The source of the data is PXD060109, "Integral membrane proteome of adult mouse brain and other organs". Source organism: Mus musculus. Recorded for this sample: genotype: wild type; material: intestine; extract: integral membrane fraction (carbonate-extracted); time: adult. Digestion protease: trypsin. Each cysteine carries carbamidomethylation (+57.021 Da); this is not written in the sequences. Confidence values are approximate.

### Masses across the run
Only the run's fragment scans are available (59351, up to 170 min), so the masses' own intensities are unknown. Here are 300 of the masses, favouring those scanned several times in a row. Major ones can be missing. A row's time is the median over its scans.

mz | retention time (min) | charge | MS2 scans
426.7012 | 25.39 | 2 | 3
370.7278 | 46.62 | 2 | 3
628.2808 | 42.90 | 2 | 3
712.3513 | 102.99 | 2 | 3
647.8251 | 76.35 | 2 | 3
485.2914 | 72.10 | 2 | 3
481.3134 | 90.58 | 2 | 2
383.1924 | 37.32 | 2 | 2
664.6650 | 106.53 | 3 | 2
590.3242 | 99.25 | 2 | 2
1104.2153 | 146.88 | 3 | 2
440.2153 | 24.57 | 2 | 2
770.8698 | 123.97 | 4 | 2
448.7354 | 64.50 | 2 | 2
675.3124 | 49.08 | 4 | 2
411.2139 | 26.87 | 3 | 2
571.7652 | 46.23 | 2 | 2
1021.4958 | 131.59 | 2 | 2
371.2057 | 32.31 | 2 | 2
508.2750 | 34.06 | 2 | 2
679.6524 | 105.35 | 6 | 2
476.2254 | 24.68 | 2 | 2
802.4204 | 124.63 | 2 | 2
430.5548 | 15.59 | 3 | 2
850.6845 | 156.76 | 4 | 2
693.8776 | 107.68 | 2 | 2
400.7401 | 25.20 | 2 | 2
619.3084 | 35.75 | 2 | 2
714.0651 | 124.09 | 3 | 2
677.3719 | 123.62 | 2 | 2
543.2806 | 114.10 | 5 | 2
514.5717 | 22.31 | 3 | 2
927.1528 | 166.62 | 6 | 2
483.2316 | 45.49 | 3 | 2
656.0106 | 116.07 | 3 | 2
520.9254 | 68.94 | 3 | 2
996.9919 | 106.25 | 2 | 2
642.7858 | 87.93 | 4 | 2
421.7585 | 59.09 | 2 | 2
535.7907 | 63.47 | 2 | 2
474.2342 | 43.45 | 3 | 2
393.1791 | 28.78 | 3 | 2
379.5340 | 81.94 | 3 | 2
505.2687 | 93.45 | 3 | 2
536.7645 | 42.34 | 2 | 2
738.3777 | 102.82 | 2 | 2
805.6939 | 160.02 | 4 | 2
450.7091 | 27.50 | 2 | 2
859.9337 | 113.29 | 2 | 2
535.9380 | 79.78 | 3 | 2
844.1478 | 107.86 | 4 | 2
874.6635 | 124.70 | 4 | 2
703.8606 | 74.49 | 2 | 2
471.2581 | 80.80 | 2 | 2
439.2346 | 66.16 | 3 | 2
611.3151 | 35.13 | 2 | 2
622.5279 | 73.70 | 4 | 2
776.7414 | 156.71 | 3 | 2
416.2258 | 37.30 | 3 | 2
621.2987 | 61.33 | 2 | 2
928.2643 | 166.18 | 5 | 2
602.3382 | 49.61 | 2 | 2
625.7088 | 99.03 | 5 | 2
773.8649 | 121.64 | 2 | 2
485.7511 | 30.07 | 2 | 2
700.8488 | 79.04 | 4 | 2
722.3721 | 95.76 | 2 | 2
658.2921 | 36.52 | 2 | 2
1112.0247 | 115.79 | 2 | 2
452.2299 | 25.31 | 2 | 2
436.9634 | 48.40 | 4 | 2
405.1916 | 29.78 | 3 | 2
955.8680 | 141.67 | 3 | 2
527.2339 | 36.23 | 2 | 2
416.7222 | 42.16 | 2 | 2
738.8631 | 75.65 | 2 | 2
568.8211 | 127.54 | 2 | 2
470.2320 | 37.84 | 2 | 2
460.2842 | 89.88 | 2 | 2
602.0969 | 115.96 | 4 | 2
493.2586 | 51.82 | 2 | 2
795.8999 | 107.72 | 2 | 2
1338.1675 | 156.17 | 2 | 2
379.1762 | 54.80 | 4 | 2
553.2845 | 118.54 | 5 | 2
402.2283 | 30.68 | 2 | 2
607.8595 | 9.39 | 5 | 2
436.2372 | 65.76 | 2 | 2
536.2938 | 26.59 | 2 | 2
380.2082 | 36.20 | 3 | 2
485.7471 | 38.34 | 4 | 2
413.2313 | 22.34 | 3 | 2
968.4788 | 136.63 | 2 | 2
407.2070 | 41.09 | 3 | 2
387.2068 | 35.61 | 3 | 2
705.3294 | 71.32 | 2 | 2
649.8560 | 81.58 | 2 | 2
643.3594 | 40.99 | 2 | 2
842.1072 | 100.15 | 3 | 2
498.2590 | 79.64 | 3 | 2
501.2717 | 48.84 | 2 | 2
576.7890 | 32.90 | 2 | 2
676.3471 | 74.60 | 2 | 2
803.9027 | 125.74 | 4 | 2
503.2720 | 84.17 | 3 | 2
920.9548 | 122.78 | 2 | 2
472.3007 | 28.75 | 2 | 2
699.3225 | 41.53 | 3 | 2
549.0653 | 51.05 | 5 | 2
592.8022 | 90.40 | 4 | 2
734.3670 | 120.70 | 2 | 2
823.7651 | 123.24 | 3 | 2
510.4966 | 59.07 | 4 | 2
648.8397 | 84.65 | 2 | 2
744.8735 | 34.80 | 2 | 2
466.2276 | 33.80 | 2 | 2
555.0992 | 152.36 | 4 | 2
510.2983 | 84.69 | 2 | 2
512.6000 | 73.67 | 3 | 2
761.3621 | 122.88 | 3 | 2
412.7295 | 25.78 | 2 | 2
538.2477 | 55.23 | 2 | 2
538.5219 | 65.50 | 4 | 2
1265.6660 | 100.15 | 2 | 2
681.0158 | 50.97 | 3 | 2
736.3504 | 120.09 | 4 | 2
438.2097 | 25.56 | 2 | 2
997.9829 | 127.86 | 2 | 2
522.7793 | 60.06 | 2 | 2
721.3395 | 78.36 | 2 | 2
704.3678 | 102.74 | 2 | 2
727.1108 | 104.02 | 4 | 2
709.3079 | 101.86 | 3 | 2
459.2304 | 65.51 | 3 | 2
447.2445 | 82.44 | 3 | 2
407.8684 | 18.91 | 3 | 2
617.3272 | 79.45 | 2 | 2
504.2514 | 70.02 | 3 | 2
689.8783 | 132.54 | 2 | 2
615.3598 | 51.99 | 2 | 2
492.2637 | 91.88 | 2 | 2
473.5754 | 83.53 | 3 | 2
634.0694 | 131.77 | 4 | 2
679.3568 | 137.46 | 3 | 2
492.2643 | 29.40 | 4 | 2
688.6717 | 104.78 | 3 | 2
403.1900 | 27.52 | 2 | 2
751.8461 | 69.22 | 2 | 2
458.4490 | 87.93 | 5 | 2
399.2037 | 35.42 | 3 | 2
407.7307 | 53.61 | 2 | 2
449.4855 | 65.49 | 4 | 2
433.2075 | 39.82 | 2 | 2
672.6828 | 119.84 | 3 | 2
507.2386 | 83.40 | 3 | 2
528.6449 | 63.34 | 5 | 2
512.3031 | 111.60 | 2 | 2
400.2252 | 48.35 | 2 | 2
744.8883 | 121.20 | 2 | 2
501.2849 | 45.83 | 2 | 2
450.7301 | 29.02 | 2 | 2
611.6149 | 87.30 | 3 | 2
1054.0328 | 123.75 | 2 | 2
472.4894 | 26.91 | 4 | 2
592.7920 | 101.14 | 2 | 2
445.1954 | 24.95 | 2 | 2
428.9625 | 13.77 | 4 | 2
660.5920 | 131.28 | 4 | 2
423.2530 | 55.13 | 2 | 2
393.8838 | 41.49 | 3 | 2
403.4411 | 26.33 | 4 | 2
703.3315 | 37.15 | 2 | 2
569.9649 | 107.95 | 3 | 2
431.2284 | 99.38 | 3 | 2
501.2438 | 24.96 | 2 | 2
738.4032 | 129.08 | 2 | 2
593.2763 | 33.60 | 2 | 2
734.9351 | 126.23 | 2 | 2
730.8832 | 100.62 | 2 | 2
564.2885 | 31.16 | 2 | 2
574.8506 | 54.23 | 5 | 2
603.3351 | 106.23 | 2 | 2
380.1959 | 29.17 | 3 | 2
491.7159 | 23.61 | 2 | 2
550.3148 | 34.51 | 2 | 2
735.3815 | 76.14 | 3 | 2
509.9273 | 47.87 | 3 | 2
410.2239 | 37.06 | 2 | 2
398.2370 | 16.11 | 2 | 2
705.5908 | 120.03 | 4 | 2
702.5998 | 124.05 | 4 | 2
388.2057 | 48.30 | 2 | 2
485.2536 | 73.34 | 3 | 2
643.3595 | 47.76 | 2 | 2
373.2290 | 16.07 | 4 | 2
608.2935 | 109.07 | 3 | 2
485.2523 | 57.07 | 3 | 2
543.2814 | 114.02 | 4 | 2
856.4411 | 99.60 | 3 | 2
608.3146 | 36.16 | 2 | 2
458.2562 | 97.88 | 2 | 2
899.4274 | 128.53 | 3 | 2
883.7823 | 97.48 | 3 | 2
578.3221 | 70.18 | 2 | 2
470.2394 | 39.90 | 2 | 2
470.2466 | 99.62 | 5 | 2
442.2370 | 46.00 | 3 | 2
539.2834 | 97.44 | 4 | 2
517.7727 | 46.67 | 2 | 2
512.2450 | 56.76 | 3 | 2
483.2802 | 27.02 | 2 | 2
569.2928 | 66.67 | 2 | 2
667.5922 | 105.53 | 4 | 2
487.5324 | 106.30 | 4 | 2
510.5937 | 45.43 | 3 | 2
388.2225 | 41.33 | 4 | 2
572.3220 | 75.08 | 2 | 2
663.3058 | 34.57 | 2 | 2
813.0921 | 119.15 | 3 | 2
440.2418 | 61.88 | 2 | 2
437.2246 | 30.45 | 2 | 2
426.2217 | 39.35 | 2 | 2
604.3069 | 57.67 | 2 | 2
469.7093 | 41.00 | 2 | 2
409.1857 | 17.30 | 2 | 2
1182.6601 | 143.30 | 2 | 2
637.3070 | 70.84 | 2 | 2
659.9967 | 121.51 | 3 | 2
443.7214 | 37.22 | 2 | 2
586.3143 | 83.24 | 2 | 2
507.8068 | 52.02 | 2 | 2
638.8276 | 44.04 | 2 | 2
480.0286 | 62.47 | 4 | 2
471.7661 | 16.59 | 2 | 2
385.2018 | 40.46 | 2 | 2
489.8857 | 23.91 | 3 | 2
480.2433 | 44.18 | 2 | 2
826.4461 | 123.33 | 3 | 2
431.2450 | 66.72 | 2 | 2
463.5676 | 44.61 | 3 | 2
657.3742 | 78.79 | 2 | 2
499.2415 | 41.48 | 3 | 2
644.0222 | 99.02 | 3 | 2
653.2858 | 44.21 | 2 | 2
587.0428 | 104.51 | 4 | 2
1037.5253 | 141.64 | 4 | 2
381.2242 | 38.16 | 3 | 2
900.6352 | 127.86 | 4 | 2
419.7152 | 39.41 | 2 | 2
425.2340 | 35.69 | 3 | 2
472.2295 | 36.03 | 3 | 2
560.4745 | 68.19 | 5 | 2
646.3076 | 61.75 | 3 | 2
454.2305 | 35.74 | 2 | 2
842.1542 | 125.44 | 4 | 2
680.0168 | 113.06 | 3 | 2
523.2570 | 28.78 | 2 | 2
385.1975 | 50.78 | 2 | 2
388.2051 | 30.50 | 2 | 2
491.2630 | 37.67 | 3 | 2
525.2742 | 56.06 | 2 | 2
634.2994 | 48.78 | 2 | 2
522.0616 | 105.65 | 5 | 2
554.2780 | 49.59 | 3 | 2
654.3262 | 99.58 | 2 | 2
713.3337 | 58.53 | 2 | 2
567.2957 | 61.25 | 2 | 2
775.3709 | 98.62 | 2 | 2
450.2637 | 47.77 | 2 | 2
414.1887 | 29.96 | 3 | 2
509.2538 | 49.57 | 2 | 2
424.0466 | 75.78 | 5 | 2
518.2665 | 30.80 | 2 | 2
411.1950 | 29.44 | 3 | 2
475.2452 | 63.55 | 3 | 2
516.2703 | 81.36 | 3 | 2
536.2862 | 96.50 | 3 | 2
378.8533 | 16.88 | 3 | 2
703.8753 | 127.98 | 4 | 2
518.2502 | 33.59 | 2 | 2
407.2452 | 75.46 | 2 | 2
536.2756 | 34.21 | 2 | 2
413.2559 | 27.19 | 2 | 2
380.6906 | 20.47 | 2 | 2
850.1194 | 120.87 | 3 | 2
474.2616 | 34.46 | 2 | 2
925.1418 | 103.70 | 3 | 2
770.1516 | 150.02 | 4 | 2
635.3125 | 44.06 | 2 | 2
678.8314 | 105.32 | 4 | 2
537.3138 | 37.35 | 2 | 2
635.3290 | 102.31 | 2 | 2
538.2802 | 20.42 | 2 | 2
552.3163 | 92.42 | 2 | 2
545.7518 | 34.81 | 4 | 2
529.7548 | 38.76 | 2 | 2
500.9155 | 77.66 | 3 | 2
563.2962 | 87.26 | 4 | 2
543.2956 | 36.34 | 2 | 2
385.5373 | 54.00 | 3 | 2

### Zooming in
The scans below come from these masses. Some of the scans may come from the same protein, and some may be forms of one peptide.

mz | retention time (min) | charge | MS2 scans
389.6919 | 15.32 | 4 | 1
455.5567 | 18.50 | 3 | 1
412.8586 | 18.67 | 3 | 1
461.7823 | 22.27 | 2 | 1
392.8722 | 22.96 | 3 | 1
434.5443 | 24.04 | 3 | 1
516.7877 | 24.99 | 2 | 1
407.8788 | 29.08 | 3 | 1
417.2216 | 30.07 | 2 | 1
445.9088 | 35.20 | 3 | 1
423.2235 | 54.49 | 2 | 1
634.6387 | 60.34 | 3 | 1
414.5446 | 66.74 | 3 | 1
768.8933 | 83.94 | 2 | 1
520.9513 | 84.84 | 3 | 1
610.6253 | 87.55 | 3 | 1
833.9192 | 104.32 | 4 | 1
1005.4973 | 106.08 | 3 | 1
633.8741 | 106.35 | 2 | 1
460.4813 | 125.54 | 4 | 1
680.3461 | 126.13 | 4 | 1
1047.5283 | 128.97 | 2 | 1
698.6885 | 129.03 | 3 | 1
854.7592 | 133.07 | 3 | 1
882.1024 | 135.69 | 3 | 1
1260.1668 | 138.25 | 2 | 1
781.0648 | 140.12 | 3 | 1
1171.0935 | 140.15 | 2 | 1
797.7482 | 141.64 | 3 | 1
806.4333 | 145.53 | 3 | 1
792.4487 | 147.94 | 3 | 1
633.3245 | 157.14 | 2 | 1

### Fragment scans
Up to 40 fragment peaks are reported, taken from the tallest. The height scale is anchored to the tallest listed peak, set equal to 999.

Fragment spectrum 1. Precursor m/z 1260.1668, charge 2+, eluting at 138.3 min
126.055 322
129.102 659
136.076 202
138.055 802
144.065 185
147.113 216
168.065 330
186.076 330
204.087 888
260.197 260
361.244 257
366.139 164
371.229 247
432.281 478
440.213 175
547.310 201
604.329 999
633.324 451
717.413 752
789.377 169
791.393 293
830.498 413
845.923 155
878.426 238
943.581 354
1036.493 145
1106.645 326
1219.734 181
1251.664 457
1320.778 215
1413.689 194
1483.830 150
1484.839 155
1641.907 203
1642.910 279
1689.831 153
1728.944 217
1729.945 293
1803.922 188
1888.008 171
Possible peptides:
* KIEFDSASGTYTLYLIIGDATLK	0.99
Matched peaks: 129.102 is y1-H2O+; 136.076 is Y immonium; 147.113 is y1+; 260.197 is y2+; 361.244 is y3+; 371.229 is b3+; 432.281 is y4+; 547.310 is y5+; 604.329 is y6+; 633.324 is b5+; 717.413 is y7+; 791.393 is b7+; 830.498 is y8+; 878.426 is b8+; 943.581 is y9+; 1036.493 is b10+; 1106.645 is y10+; 1219.734 is y11+; 1251.664 is parent-NH3++; 1320.778 is y12+; 1413.689 is b13+; 1483.830 is y13+; 1484.839 is y13+ iso1; 1641.907 is y15+; 1642.910 is y15+ iso1; 1689.831 is b15+; 1728.944 is y16+; 1729.945 is y16+ iso1

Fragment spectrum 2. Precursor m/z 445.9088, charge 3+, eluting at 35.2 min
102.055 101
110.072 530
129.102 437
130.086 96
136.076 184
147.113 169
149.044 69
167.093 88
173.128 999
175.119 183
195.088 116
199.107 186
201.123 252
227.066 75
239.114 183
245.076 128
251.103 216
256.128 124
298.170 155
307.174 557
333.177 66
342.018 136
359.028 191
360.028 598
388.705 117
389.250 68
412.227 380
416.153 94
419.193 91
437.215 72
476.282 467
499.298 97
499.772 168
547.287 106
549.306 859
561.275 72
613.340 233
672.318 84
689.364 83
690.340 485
Possible peptides:
* THVVREDLNPR	0.90
Matched peaks: 102.055 is E immonium; 110.072 is H immonium; 175.119 is y1+; 239.114 is b2+; 412.227 is y10+++; 499.298 is y4+; 499.772 is y8++; 549.306 is y9++

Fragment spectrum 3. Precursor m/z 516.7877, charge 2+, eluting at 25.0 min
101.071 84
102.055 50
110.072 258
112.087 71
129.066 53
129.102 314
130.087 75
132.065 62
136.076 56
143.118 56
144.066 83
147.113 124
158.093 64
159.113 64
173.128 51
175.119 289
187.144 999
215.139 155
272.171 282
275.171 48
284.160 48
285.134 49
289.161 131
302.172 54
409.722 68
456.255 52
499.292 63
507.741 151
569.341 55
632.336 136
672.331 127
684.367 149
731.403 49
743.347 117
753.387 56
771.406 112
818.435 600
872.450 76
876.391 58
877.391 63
Possible peptides:
* TISVDGNKAK	0.90
Matched peaks: 129.102 is y1-H2O+; 130.087 is y1-NH3+; 147.113 is y1+; 187.144 is a2+; 215.139 is b2+; 284.160 is b3-H2O+; 302.172 is b3+; 409.722 is y8++; 632.336 is y6+; 731.403 is y7+; 818.435 is y8+

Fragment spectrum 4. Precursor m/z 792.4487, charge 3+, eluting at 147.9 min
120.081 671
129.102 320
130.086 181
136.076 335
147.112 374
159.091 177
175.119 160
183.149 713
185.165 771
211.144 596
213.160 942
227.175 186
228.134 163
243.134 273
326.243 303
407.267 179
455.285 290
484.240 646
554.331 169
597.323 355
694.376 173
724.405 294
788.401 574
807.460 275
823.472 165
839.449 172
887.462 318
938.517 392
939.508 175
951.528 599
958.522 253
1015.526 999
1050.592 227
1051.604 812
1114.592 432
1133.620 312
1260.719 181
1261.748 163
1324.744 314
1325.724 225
Possible peptides:
* VILEPLTGDLPIVGAVSM[+15.9949]FFIK	0.99
Matched peaks: 120.081 is F immonium; 129.102 is y1-H2O+; 130.086 is y1-NH3+; 147.112 is y1+; 183.149 is internal PL-CO; 185.165 is a2+; 211.144 is internal PL; 213.160 is b2+; 227.175 is internal IL; 228.134 is internal VGA; 243.134 is internal LE; 326.243 is b3+; 407.267 is y3+; 455.285 is b4+; 484.240 is internal PLTGD; 554.331 is y4+; 597.323 is internal PLTGDL; 724.405 is y6-CH4SO+; 788.401 is y6+; 823.472 is y7-CH4SO+; 887.462 is y7+; 938.517 is b9+; 951.528 is y9-CH4SO+; 958.522 is y8+; 1015.526 is y9+; 1050.592 is y10-CH4SO+; 1051.604 is b10+; 1114.592 is y10+; 1261.748 is b12+; 1324.744 is y12+

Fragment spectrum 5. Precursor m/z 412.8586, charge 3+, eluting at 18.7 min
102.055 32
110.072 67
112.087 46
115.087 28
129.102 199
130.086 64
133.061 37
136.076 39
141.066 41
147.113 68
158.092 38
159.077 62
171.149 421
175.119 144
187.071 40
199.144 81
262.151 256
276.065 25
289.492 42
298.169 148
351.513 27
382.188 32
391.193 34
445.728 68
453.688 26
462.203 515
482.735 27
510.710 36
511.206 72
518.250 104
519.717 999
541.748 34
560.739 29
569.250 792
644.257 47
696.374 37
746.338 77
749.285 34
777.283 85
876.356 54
Possible peptides:
* VVDCSREESR	0.99
Matched peaks: 102.055 is E immonium; 112.087 is R-NH3 immonium; 158.092 is y1-NH3+; 171.149 is a2+; 175.119 is y1+; 199.144 is b2+; 262.151 is y2+; 276.065 is internal DC; 382.188 is y6++; 391.193 is y3+; 453.688 is y7-NH3++; 462.203 is y7++; 510.710 is y8-H2O++; 511.206 is y8-NH3++; 519.717 is y8++; 560.739 is y9-NH3++; 569.250 is y9++; 746.338 is y6-NH3+

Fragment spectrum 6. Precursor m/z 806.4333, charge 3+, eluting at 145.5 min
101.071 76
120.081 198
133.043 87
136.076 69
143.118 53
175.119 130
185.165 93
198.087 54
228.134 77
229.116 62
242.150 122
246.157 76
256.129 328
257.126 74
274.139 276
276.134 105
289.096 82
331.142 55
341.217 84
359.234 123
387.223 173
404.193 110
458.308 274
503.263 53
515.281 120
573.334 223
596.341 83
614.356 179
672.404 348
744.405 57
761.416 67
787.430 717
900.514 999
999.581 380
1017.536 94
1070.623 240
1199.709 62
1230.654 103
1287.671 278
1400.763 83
Possible peptides:
* SSVIQVFQQLGCAVIDVDVIAR	0.99
Matched peaks: 101.071 is Q immonium; 120.081 is F immonium; 133.043 is C(cam) immonium; 175.119 is y1+; 228.134 is internal QV; 242.150 is internal IQ; 246.157 is y2+; 256.129 is b3-H2O+; 257.126 is internal QQ; 274.139 is b3+; 276.134 is internal FQ; 289.096 is internal GCA; 331.142 is internal LGC; 341.217 is internal VIQ; 387.223 is b4+; 404.193 is internal FQQ; 458.308 is y4+; 503.263 is internal QVFQ; 515.281 is b5+; 573.334 is y5+; 596.341 is b6-H2O+; 614.356 is b6+; 672.404 is y6+; 761.416 is b7+; 787.430 is y7+; 900.514 is y8+; 999.581 is y9+; 1017.536 is b9+; 1070.623 is y10+; 1230.654 is y11+; 1287.671 is y12+; 1400.763 is y13+

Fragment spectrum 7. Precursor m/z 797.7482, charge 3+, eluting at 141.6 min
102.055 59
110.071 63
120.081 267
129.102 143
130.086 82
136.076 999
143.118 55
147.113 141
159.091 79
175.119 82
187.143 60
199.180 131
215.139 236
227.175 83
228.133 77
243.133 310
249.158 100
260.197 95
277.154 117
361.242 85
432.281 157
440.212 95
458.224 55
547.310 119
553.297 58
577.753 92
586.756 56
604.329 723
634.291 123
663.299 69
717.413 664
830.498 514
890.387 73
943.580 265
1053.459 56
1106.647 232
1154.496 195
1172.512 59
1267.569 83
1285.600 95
Against scan 1, the neutral mass is about 128.10 Da lighter. Recurring here: that scan's y3+, y4+, y5+, y6+, y7+, y8+, y9+ and y10+. Moved by the same mass: that scan's b3+ to 243.133 (b2+ here), b7+ to 663.299 (b6+ here), b13+ to 1285.600 (b12+ here).
Possible peptides:
* IEFDSASGTYTLYLIIGDATLK	0.99
Matched peaks: 102.055 is E immonium; 120.081 is F immonium; 129.102 is y1-H2O+; 130.086 is y1-NH3+; 136.076 is Y immonium; 147.113 is y1+; 199.180 is internal LI-CO; 215.139 is a2+; 227.175 is internal LI; 243.133 is b2+; 249.158 is internal LY-CO; 260.197 is y2+; 277.154 is internal LY; 361.242 is y3+; 432.281 is y4+; 547.310 is y5+; 604.329 is y6+; 663.299 is b6+; 717.413 is y7+; 830.498 is y8+; 890.387 is b9-H2O+; 943.580 is y9+; 1053.459 is b10-H2O+; 1106.647 is y10+; 1154.496 is b11-H2O+; 1172.512 is b11+; 1285.600 is b12+

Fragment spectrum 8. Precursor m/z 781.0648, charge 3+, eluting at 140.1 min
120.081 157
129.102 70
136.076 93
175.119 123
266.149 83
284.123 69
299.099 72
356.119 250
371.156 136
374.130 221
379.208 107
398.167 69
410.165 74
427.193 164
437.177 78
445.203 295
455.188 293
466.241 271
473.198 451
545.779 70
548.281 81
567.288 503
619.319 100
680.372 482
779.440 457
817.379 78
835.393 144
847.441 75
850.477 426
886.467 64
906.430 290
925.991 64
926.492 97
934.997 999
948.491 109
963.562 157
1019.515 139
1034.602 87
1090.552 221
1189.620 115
Possible peptides:
* DGGSGVPPAGPGAASEALAVLTSFGR	0.90
Matched peaks: 120.081 is F immonium; 175.119 is y1+; 266.149 is internal PPA; 299.099 is b4-H2O+; 356.119 is b5-H2O+; 374.130 is b5+; 379.208 is y3+; 445.203 is a6+; 455.188 is b6-H2O+; 466.241 is y4+; 473.198 is b6+; 567.288 is y5+; 680.372 is y6+; 779.440 is y7+; 850.477 is y8+; 886.467 is y19++; 925.991 is y20-H2O++; 926.492 is y20-H2O++ iso1; 934.997 is y20++; 963.562 is y9+; 1034.602 is y10+

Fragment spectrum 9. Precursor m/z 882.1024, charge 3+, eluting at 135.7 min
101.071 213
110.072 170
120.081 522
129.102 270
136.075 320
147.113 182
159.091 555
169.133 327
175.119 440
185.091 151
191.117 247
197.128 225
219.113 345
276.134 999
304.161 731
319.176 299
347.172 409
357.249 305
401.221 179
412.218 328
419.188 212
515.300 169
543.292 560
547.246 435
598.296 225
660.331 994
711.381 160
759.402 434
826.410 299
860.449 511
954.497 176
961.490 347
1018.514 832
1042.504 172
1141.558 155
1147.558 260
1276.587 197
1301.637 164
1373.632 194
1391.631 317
Possible peptides:
* AFGAPVPSVQWLDEEGTTVLQDER	0.99
Matched peaks: 101.071 is Q immonium; 120.081 is F immonium; 159.091 is W immonium; 169.133 is internal PV-CO; 175.119 is y1+; 185.091 is internal PS; 191.117 is a2+; 197.128 is internal PV; 219.113 is b2+; 276.134 is b3+; 304.161 is y2+; 319.176 is a4+; 347.172 is b4+; 412.218 is internal PSVQ; 419.188 is y3+; 515.300 is a6+; 543.292 is b6+; 547.246 is y4+; 598.296 is internal PSVQW; 660.331 is y5+; 711.381 is internal PSVQWL; 759.402 is y6+; 860.449 is y7+; 954.497 is b10+; 961.490 is y8+; 1018.514 is y9+; 1042.504 is y18-H2O++; 1147.558 is y10+; 1391.631 is y12+

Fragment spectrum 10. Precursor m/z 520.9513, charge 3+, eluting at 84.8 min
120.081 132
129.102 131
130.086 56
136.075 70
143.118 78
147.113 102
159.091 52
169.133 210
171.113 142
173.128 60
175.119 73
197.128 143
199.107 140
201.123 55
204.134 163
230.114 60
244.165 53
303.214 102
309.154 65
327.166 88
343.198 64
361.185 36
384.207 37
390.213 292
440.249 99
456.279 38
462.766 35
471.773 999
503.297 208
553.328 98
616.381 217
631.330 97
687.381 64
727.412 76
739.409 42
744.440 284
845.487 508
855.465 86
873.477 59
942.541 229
Possible peptides:
* LSVPSGFSVTAPDKR	0.90
Matched peaks: 120.081 is F immonium; 173.128 is a2+; 175.119 is y1+; 201.123 is b2+; 303.214 is y2+; 631.330 is y12++; 687.381 is y6+; 855.465 is y8-H2O+; 873.477 is y8+
Probably mixed in: VPTQIIWGK, charge 2, m/z 521.31; its peaks: 147.113 is y1+; 197.128 is b2+; 204.134 is y2+; 390.213 is y3+; 503.297 is y4+; 616.381 is y5+; 744.440 is y6+; 845.487 is y7+; 942.541 is y8+

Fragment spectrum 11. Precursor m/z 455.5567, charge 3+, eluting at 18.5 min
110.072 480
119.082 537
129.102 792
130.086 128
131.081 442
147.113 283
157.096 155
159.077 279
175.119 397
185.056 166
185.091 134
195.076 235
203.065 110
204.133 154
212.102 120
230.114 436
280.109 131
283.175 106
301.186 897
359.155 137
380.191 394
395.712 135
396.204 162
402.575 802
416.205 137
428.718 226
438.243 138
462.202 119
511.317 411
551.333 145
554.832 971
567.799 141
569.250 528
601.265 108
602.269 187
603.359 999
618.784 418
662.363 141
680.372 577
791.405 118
Relative to scan 5, this peptide measures about 128.09 Da heavier. Shared peaks include that scan's y1+, y7++ and y9++.
Possible peptides:
* KVVDCSREESR	0.90
Matched peaks: 175.119 is y1+; 462.202 is y7++; 569.250 is y9++; 618.784 is y10++

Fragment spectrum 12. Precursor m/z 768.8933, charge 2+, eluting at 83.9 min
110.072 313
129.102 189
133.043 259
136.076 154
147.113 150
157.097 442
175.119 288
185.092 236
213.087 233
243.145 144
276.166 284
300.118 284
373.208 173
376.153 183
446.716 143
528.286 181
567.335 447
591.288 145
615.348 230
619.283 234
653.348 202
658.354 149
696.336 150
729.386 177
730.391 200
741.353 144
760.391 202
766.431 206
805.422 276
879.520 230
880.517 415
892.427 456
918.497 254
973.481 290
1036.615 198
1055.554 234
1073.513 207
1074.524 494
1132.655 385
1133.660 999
Possible peptides:
* [-17.0265]-QEIQHLFREPEK	0.99
Matched peaks: 110.072 is H immonium; 129.102 is y1-H2O+; 147.113 is y1+; 213.087 is a2+; 373.208 is y3+; 528.286 is y8++; 591.288 is a5+; 619.283 is b5+; 658.354 is y5+; 805.422 is y6+; 918.497 is y7+; 1055.554 is y8+

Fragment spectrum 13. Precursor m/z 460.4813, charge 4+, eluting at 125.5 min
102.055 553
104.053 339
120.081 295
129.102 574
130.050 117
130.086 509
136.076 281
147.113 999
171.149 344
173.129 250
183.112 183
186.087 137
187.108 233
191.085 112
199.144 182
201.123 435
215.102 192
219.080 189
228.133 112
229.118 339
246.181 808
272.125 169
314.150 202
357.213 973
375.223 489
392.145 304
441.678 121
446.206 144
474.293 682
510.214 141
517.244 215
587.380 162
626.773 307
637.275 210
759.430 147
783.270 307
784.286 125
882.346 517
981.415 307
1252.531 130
Possible peptides: no reliable match

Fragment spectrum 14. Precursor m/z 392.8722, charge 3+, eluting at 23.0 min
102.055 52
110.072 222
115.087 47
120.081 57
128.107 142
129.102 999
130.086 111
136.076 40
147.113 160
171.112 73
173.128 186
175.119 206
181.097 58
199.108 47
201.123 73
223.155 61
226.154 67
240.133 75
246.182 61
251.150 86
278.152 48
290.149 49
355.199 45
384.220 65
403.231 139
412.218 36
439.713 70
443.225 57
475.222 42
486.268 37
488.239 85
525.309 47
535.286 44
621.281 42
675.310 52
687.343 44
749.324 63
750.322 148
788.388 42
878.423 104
Possible peptides:
* VKPTNSM[+15.9949]IDR	0.90
Matched peaks: 175.119 is y1+; 290.149 is y2+; 403.231 is y3+; 443.225 is y8-CH4SO++; 475.222 is y8++; 486.268 is y4-CH4SO+; 687.343 is y6-CH4SO+; 788.388 is y7-CH4SO+

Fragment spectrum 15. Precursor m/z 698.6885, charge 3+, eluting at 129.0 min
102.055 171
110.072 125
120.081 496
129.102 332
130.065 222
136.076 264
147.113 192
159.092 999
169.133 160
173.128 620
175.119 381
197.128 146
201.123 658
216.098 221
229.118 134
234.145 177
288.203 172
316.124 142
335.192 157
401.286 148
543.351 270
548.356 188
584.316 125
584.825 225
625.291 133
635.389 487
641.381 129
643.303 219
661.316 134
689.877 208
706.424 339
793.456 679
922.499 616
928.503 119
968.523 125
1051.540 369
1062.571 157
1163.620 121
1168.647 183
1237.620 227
Possible peptides:
* TVSQSSAPVWEESASFLIR	0.99
Matched peaks: 102.055 is E immonium; 120.081 is F immonium; 159.092 is W immonium; 169.133 is internal PV-CO; 173.128 is a2+; 175.119 is y1+; 197.128 is internal PV; 201.123 is b2+; 216.098 is internal SQ; 288.203 is y2+; 401.286 is y3+; 548.356 is y4+; 635.389 is y5+; 643.303 is b7-H2O+; 661.316 is b7+; 706.424 is y6+; 793.456 is y7+; 922.499 is y8+; 1051.540 is y9+; 1237.620 is y10+

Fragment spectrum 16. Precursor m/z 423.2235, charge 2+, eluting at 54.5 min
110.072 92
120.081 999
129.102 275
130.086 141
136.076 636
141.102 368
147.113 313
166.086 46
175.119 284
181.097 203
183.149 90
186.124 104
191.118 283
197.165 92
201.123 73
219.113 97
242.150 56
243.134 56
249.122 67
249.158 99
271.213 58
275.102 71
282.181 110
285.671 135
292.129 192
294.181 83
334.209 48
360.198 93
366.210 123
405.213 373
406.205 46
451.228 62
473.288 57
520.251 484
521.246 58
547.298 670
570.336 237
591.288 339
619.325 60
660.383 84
Possible peptides: unassigned

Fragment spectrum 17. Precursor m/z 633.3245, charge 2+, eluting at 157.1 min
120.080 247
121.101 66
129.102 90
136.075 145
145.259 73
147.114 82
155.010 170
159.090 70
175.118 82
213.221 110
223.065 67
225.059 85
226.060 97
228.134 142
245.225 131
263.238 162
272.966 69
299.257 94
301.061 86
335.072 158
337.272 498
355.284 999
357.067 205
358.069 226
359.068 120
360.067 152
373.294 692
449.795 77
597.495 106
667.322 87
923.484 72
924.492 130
Possible peptides: no peptide assigned

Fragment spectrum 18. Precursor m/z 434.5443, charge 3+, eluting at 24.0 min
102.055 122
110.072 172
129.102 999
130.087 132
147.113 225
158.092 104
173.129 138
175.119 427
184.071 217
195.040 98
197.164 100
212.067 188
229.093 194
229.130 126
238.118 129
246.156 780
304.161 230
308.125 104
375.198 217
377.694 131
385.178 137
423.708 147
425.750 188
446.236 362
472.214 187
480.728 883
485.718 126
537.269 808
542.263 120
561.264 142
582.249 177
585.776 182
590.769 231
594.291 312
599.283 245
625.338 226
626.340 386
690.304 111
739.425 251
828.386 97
Possible peptides:
* NNLNREDAEAR	0.99
Matched peaks: 102.055 is E immonium; 158.092 is y1-NH3+; 175.119 is y1+; 212.067 is b2-NH3+; 229.093 is b2+; 229.130 is y2-NH3+; 246.156 is y2+; 375.198 is y3+; 423.708 is y7++; 446.236 is y4+; 472.214 is y8-NH3++; 480.728 is y8++; 537.269 is y9++; 561.264 is y5+; 585.776 is y10-NH3++; 594.291 is y10++; 690.304 is y6+

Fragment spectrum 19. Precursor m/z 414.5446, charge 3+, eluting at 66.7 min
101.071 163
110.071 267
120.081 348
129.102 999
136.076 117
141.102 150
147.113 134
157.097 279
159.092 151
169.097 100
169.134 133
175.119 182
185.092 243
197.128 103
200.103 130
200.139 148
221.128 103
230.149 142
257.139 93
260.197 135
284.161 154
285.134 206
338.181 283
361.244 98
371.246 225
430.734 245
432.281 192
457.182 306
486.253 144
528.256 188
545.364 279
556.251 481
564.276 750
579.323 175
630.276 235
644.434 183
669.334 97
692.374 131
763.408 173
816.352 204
Possible peptides:
* LGAALWGHTCR	0.80
Matched peaks: 110.071 is H immonium; 159.092 is W immonium; 175.119 is y1+; 556.251 is y10-NH3++; 630.276 is y5+; 816.352 is y6+
Probably mixed in: HFGDVLQPAKPEYR, charge 4, m/z 414.97; its peaks: 285.134 is b2+; 338.181 is y2+; 457.182 is b4+; 564.276 is y4+; 669.334 is b6+; 692.374 is y5+; 763.408 is y6+

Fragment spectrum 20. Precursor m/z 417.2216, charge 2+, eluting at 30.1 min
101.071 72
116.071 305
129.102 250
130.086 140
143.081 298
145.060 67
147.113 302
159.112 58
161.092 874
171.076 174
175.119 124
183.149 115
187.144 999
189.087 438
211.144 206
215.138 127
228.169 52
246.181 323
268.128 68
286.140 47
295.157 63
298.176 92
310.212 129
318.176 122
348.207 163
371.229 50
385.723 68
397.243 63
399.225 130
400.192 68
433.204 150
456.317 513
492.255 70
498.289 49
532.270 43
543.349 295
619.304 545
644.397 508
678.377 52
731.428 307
Relative to scan 3, this peptide measures about 199.13 Da lighter. The peaks in common include scan 3's b2+ and y1+. Shifted by that mass: scan 3's y6+ to 433.204 (y4+ here), y7+ to 532.270 (y5+ here), y8+ to 619.304 (y6+ here).
Possible peptides:
* TISVDGNK	0.99
Matched peaks: 129.102 is y1-H2O+; 130.086 is y1-NH3+; 147.113 is y1+; 187.144 is a2+; 215.138 is b2+; 318.176 is y3+; 433.204 is y4+; 532.270 is y5+; 619.304 is y6+

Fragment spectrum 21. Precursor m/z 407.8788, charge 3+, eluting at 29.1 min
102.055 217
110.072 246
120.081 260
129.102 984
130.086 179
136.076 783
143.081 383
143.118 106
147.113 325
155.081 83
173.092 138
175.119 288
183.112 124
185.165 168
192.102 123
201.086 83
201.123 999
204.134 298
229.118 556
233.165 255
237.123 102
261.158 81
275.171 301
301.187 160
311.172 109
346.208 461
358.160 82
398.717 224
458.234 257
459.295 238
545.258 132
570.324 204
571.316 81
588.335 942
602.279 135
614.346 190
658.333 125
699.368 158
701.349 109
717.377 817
Possible peptides: unknown

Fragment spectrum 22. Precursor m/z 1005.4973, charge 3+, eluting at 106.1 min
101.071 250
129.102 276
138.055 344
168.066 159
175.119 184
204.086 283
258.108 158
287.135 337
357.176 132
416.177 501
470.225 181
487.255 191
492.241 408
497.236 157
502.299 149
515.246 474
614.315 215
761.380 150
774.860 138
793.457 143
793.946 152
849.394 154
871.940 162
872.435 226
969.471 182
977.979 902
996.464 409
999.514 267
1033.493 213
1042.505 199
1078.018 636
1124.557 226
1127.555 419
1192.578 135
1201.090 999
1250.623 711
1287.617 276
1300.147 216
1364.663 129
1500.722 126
Possible peptides:
* TGQEVVFVAEPDNKNVYKFELDTSER	0.99
Matched peaks: 101.071 is Q immonium; 175.119 is y1+; 258.108 is internal QE; 287.135 is b3+; 357.176 is internal QEV; 416.177 is b4+; 492.241 is y4+; 497.236 is b5-H2O+; 515.246 is b5+; 614.315 is b6+; 761.380 is b7+; 849.394 is y7+; 871.940 is y14++; 872.435 is y14++ iso1; 969.471 is y16-NH3++; 977.979 is y16++; 996.464 is y8+; 1033.493 is y17-H2O++; 1042.505 is y17++; 1078.018 is y18++; 1124.557 is y9+; 1127.555 is y19++; 1192.578 is y20-NH3++; 1201.090 is y20++; 1250.623 is y21++; 1287.617 is y10+; 1300.147 is y22++; 1500.722 is y12+

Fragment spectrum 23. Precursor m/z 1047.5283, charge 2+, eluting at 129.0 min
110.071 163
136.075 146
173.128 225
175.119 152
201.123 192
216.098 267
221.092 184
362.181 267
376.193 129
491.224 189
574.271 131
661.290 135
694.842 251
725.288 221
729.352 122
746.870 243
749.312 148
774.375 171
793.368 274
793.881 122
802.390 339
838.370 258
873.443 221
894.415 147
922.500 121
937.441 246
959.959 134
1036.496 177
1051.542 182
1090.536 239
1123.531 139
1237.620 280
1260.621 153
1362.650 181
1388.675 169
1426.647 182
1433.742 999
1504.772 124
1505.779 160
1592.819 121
Same neutral mass as scan 15, in a different charge state and at about the same time. Shared peaks include scan 15's b2+, y1+, y8+, y9+ and y10+.
Possible peptides:
* TVSQSSAPVWEESASFLIR	0.90
Matched peaks: 173.128 is a2+; 175.119 is y1+; 201.123 is b2+; 922.500 is y8+; 1051.542 is y9+; 1237.620 is y10+; 1433.742 is y12+; 1504.772 is y13+; 1505.779 is y13+ iso1

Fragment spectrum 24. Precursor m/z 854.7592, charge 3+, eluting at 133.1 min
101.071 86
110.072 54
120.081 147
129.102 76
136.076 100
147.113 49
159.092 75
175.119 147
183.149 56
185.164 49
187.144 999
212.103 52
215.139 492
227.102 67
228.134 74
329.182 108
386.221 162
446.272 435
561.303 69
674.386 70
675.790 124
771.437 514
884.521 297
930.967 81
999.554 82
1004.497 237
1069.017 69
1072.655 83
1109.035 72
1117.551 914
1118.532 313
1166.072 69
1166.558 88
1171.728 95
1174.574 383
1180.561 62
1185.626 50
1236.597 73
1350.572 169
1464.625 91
Possible peptides:
* TLNPEFNERFEWDLPLDGTLR	0.99
Matched peaks: 120.081 is F immonium; 159.092 is W immonium; 175.119 is y1+; 187.144 is a2+; 212.103 is internal NP; 215.139 is b2+; 227.102 is internal PE; 228.134 is internal LN; 329.182 is b3+; 386.221 is y7++; 446.272 is y4+; 561.303 is y5+; 674.386 is y6+; 771.437 is y7+; 884.521 is y8+; 930.967 is y15++; 999.554 is y9+; 1004.497 is y16++; 1069.017 is y17++; 1109.035 is y18-NH3++; 1117.551 is y18++; 1174.574 is y19++; 1185.626 is y10+

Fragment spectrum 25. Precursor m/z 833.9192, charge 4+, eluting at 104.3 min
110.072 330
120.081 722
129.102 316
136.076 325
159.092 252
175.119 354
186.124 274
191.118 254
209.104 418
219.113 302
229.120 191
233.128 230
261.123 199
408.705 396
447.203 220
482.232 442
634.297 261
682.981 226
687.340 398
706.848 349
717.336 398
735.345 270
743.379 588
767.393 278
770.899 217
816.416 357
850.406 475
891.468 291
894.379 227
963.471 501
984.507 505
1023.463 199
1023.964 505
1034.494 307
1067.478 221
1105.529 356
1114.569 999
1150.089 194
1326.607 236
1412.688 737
Possible peptides:
* HAYYVTVEAAPYWLQKPQSHLYGPGETAR	0.90
Matched peaks: 110.072 is H immonium; 136.076 is Y immonium; 159.092 is W immonium; 175.119 is y1+; 209.104 is b2+; 229.120 is internal VE; 233.128 is internal PY-CO; 261.123 is internal PY; 408.705 is b7-H2O++; 447.203 is internal PYW; 482.232 is b8++; 634.297 is b5+; 687.340 is y7+; 706.848 is y13++; 717.336 is b6-H2O+; 735.345 is b6+; 743.379 is y19+++; 770.899 is y14++; 850.406 is y8+; 891.468 is y16++; 984.507 is y17++; 1034.494 is b9+; 1105.529 is b10+; 1114.569 is y19++; 1150.089 is y20++; 1412.688 is y13+

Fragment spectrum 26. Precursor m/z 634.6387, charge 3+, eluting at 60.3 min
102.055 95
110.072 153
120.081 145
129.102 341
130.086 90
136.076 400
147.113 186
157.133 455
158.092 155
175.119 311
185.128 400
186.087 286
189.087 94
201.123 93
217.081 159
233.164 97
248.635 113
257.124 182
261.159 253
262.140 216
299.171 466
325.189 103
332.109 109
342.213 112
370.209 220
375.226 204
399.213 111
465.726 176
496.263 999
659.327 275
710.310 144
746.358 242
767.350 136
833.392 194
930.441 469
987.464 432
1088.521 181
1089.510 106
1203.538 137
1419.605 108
Possible peptides:
* LANALSEDTGPSSYPSHR	0.99
Matched peaks: 102.055 is E immonium; 110.072 is H immonium; 136.076 is Y immonium; 157.133 is a2+; 158.092 is y1-NH3+; 175.119 is y1+; 185.128 is b2+; 186.087 is internal AN; 189.087 is internal SE-CO; 201.123 is internal LS; 217.081 is internal SE; 248.635 is y4++; 257.124 is internal ANA; 299.171 is b3+; 332.109 is internal SED; 342.213 is a4+; 370.209 is b4+; 399.213 is y3+; 465.726 is y8++; 496.263 is y4+; 659.327 is y5+; 710.310 is y13++; 746.358 is y6+; 833.392 is y7+; 930.441 is y8+; 987.464 is y9+; 1088.521 is y10+; 1203.538 is y11+; 1419.605 is y13+

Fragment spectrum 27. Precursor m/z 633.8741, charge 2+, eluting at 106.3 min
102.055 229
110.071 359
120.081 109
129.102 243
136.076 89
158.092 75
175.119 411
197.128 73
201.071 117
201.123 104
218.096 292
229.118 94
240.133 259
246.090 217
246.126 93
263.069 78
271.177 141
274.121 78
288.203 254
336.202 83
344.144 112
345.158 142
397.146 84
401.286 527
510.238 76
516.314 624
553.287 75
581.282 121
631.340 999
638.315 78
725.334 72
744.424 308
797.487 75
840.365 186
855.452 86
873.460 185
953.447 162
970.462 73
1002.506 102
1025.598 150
Possible peptides:
* IQEVDALPILR	0.98
Matched peaks: 102.055 is E immonium; 158.092 is y1-NH3+; 175.119 is y1+; 271.177 is y2-NH3+; 288.203 is y2+; 344.144 is internal EVD; 401.286 is y3+; 638.315 is b6-H2O+; 797.487 is y7+; 1025.598 is y9+

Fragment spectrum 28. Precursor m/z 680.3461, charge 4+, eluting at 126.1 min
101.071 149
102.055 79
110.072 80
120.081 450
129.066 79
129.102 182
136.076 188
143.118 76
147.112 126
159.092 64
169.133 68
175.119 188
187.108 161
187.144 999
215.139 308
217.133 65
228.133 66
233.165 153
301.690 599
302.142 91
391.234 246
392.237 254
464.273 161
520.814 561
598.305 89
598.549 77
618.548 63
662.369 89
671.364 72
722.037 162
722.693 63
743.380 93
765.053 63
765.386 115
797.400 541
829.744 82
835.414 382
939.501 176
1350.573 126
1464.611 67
Against scan 24, the neutral mass is about 156.10 Da heavier. Shared peaks include that scan's b2+ and y1+. Moved by the same mass, divided by the ion's charge: scan 24's y7++ to 464.273 (y8++ here).
Possible peptides:
* TLNPEFNERFEWDLPLDGTLRR	0.90
Matched peaks: 102.055 is E immonium; 120.081 is F immonium; 159.092 is W immonium; 175.119 is y1+; 187.144 is a2+; 215.139 is b2+; 228.133 is internal LN; 301.690 is y5++; 464.273 is y8++; 520.814 is y9++; 598.305 is y19++++; 671.364 is y11++; 722.037 is y17+++; 765.053 is y18+++; 765.386 is y18+++ iso1; 797.400 is y19+++; 835.414 is y20+++

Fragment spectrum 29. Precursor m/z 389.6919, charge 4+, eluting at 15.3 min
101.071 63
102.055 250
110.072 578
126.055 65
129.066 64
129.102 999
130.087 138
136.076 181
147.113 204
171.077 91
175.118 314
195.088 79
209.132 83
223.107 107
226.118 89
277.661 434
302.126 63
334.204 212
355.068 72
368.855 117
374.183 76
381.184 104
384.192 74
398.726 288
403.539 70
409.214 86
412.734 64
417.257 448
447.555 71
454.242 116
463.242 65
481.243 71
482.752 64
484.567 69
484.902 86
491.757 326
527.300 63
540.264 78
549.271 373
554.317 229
Possible peptides: no confident match

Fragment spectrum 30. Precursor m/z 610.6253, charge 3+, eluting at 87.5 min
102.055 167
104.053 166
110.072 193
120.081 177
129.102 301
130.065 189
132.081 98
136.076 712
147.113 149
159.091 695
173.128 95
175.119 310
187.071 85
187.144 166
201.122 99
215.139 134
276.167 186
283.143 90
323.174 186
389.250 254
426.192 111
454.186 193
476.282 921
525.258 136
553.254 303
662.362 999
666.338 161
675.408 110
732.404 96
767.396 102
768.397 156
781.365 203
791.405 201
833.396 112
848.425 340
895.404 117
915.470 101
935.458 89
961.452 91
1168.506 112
Possible peptides:
* MANHVLDNSGEWSLTR	0.99
Matched peaks: 102.055 is E immonium; 104.053 is M immonium; 110.072 is H immonium; 159.091 is W immonium; 173.128 is internal SL-CO; 175.119 is y1+; 187.071 is internal GE; 187.144 is internal LT-CO; 201.122 is internal SL; 215.139 is internal LT; 276.167 is y2+; 323.174 is y5-NH3++; 389.250 is y3+; 426.192 is a4+; 454.186 is b4+; 476.282 is y4+; 525.258 is y9++; 553.254 is b5+; 662.362 is y5+; 666.338 is b6+; 781.365 is b7+; 791.405 is y6+; 848.425 is y7+; 895.404 is b8+; 935.458 is y8+; 1168.506 is b11+

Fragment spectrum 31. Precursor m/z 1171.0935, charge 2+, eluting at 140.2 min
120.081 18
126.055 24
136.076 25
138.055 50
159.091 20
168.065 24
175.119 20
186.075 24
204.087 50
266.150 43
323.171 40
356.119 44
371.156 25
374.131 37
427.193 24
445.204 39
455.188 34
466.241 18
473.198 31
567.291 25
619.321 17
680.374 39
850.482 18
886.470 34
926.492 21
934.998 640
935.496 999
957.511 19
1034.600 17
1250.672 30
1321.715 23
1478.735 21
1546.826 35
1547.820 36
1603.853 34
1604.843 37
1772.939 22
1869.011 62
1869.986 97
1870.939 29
The same neutral mass as scan 8, at another charge and at about the same time. Recurring here: that scan's y1+, y4+, y5+, y6+, y8+, y10+, y19++ and y20++.
Possible peptides:
* DGGSGVPPAGPGAASEALAVLTSFGR	0.99
Matched peaks: 120.081 is F immonium; 175.119 is y1+; 266.150 is internal PPA; 323.171 is internal PPAG; 356.119 is b5-H2O+; 374.131 is b5+; 445.204 is a6+; 455.188 is b6-H2O+; 466.241 is y4+; 473.198 is b6+; 567.291 is y5+; 680.374 is y6+; 850.482 is y8+; 886.470 is y19++; 926.492 is y20-NH3++; 934.998 is y20++; 935.496 is y20++ iso1; 1034.600 is y10+; 1250.672 is y12+; 1321.715 is y13+; 1546.826 is y16+; 1547.820 is y16+ iso1; 1603.853 is y17+

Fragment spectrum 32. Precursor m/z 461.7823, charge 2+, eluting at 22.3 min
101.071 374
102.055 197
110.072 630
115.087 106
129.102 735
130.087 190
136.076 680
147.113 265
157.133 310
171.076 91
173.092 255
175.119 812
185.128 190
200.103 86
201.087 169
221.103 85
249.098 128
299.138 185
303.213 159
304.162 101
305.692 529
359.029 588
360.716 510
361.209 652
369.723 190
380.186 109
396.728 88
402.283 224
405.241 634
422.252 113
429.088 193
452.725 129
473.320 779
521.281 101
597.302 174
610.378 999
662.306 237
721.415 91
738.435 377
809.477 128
Possible peptides:
* LAQHAVKR	0.99
Matched peaks: 101.071 is Q immonium; 110.072 is H immonium; 157.133 is a2+; 175.119 is y1+; 185.128 is b2+; 200.103 is internal AQ; 303.213 is y2+; 305.692 is y5++; 361.209 is y6-NH3++; 369.723 is y6++; 396.728 is y7-NH3++; 402.283 is y3+; 405.241 is y7++; 473.320 is y4+; 521.281 is b5+; 610.378 is y5+; 721.415 is y6-NH3+; 738.435 is y6+; 809.477 is y7+

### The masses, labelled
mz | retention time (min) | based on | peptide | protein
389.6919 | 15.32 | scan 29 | not assigned | -
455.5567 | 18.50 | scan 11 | KVVDCSREESR | Slc7a1
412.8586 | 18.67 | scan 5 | VVDCSREESR | Slc7a1
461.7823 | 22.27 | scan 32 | LAQHAVKR | Rpn2
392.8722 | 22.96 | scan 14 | VKPTNSM[+15.9949]IDR | L1cam
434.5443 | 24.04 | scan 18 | NNLNREDAEAR | Dcakd
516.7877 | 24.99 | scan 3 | TISVDGNKAK | Rab18
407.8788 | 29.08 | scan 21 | not assigned | -
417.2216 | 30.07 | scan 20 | TISVDGNK | Rab18
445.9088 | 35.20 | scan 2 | THVVREDLNPR | Esyt1
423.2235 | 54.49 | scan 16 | not assigned | -
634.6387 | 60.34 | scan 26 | LANALSEDTGPSSYPSHR | Cmklr1
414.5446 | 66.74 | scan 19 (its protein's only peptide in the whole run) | LGAALWGHTCR (uncertain) | Ptprcap, if the peptide is right (rests on one peptide)
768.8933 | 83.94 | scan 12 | [-17.0265]-QEIQHLFREPEK | Rpn2
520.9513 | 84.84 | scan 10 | LSVPSGFSVTAPDKR | Slc4a2
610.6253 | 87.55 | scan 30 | MANHVLDNSGEWSLTR | Dcakd
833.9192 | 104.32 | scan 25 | HAYYVTVEAAPYWLQKPQSHLYGPGETAR | L1cam
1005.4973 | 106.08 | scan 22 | TGQEVVFVAEPDNKNVYKFELDTSER | Rpn2
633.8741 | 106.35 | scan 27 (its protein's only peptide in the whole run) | IQEVDALPILR | Amino acid permease/ SLC12A domain-containing protein (Q8C6Y2) (rests on one peptide)
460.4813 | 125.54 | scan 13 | not assigned | -
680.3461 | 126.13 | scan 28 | TLNPEFNERFEWDLPLDGTLRR | Esyt1
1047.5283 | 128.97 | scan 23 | TVSQSSAPVWEESASFLIR | Esyt1
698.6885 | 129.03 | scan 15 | TVSQSSAPVWEESASFLIR | Esyt1
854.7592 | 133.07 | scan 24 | TLNPEFNERFEWDLPLDGTLR | Esyt1
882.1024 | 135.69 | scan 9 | AFGAPVPSVQWLDEEGTTVLQDER | L1cam
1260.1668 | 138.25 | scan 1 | KIEFDSASGTYTLYLIIGDATLK | Rpn2
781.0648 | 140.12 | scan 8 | DGGSGVPPAGPGAASEALAVLTSFGR | Esyt1
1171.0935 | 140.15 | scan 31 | DGGSGVPPAGPGAASEALAVLTSFGR | Esyt1
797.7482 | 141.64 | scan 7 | IEFDSASGTYTLYLIIGDATLK | Rpn2
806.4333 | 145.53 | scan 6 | SSVIQVFQQLGCAVIDVDVIAR | Dcakd
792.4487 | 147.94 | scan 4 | VILEPLTGDLPIVGAVSM[+15.9949]FFIK | Esyt1
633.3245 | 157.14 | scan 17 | not assigned | -

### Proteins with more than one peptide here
- Scans 1, 7, 12, 22 and 32: 5 peptides of Dolichyl-diphosphooligosaccharide--protein glycosyltransferase subunit 2 (Rpn2, Q9DBG6). These scans cover residues 443-491, 524-535 and 621-628 of its 631 residues.
- Scans 2, 4, 8, 15, 23, 24, 28 and 31: 6 peptides of Extended synaptotagmin-1 (Esyt1, Q3U7R1). These scans cover residues 25-50, 235-256, 676-686, 823-841 and 1020-1041 of its 1092 residues.
- Scans 3 and 20: 2 peptides of Ras-related protein Rab-18 (Rab18, P35293). These scans cover residues 49-58 of its 206 residues.
- Scans 5 and 11: 2 peptides of High affinity cationic amino acid transporter 1 (Slc7a1, Q09143). These scans cover residues 17-27 of its 622 residues.
- Scans 6, 18 and 30: 3 peptides of Dephospho-CoA kinase domain-containing protein (Dcakd, Q8BHC4). These scans cover residues 15-36, 148-158 and 171-186 of its 231 residues.
- Scans 9, 14 and 25: 3 peptides of Neural cell adhesion molecule L1 (L1cam, P11627). These scans cover residues 228-237, 322-350 and 449-472 of its 1260 residues.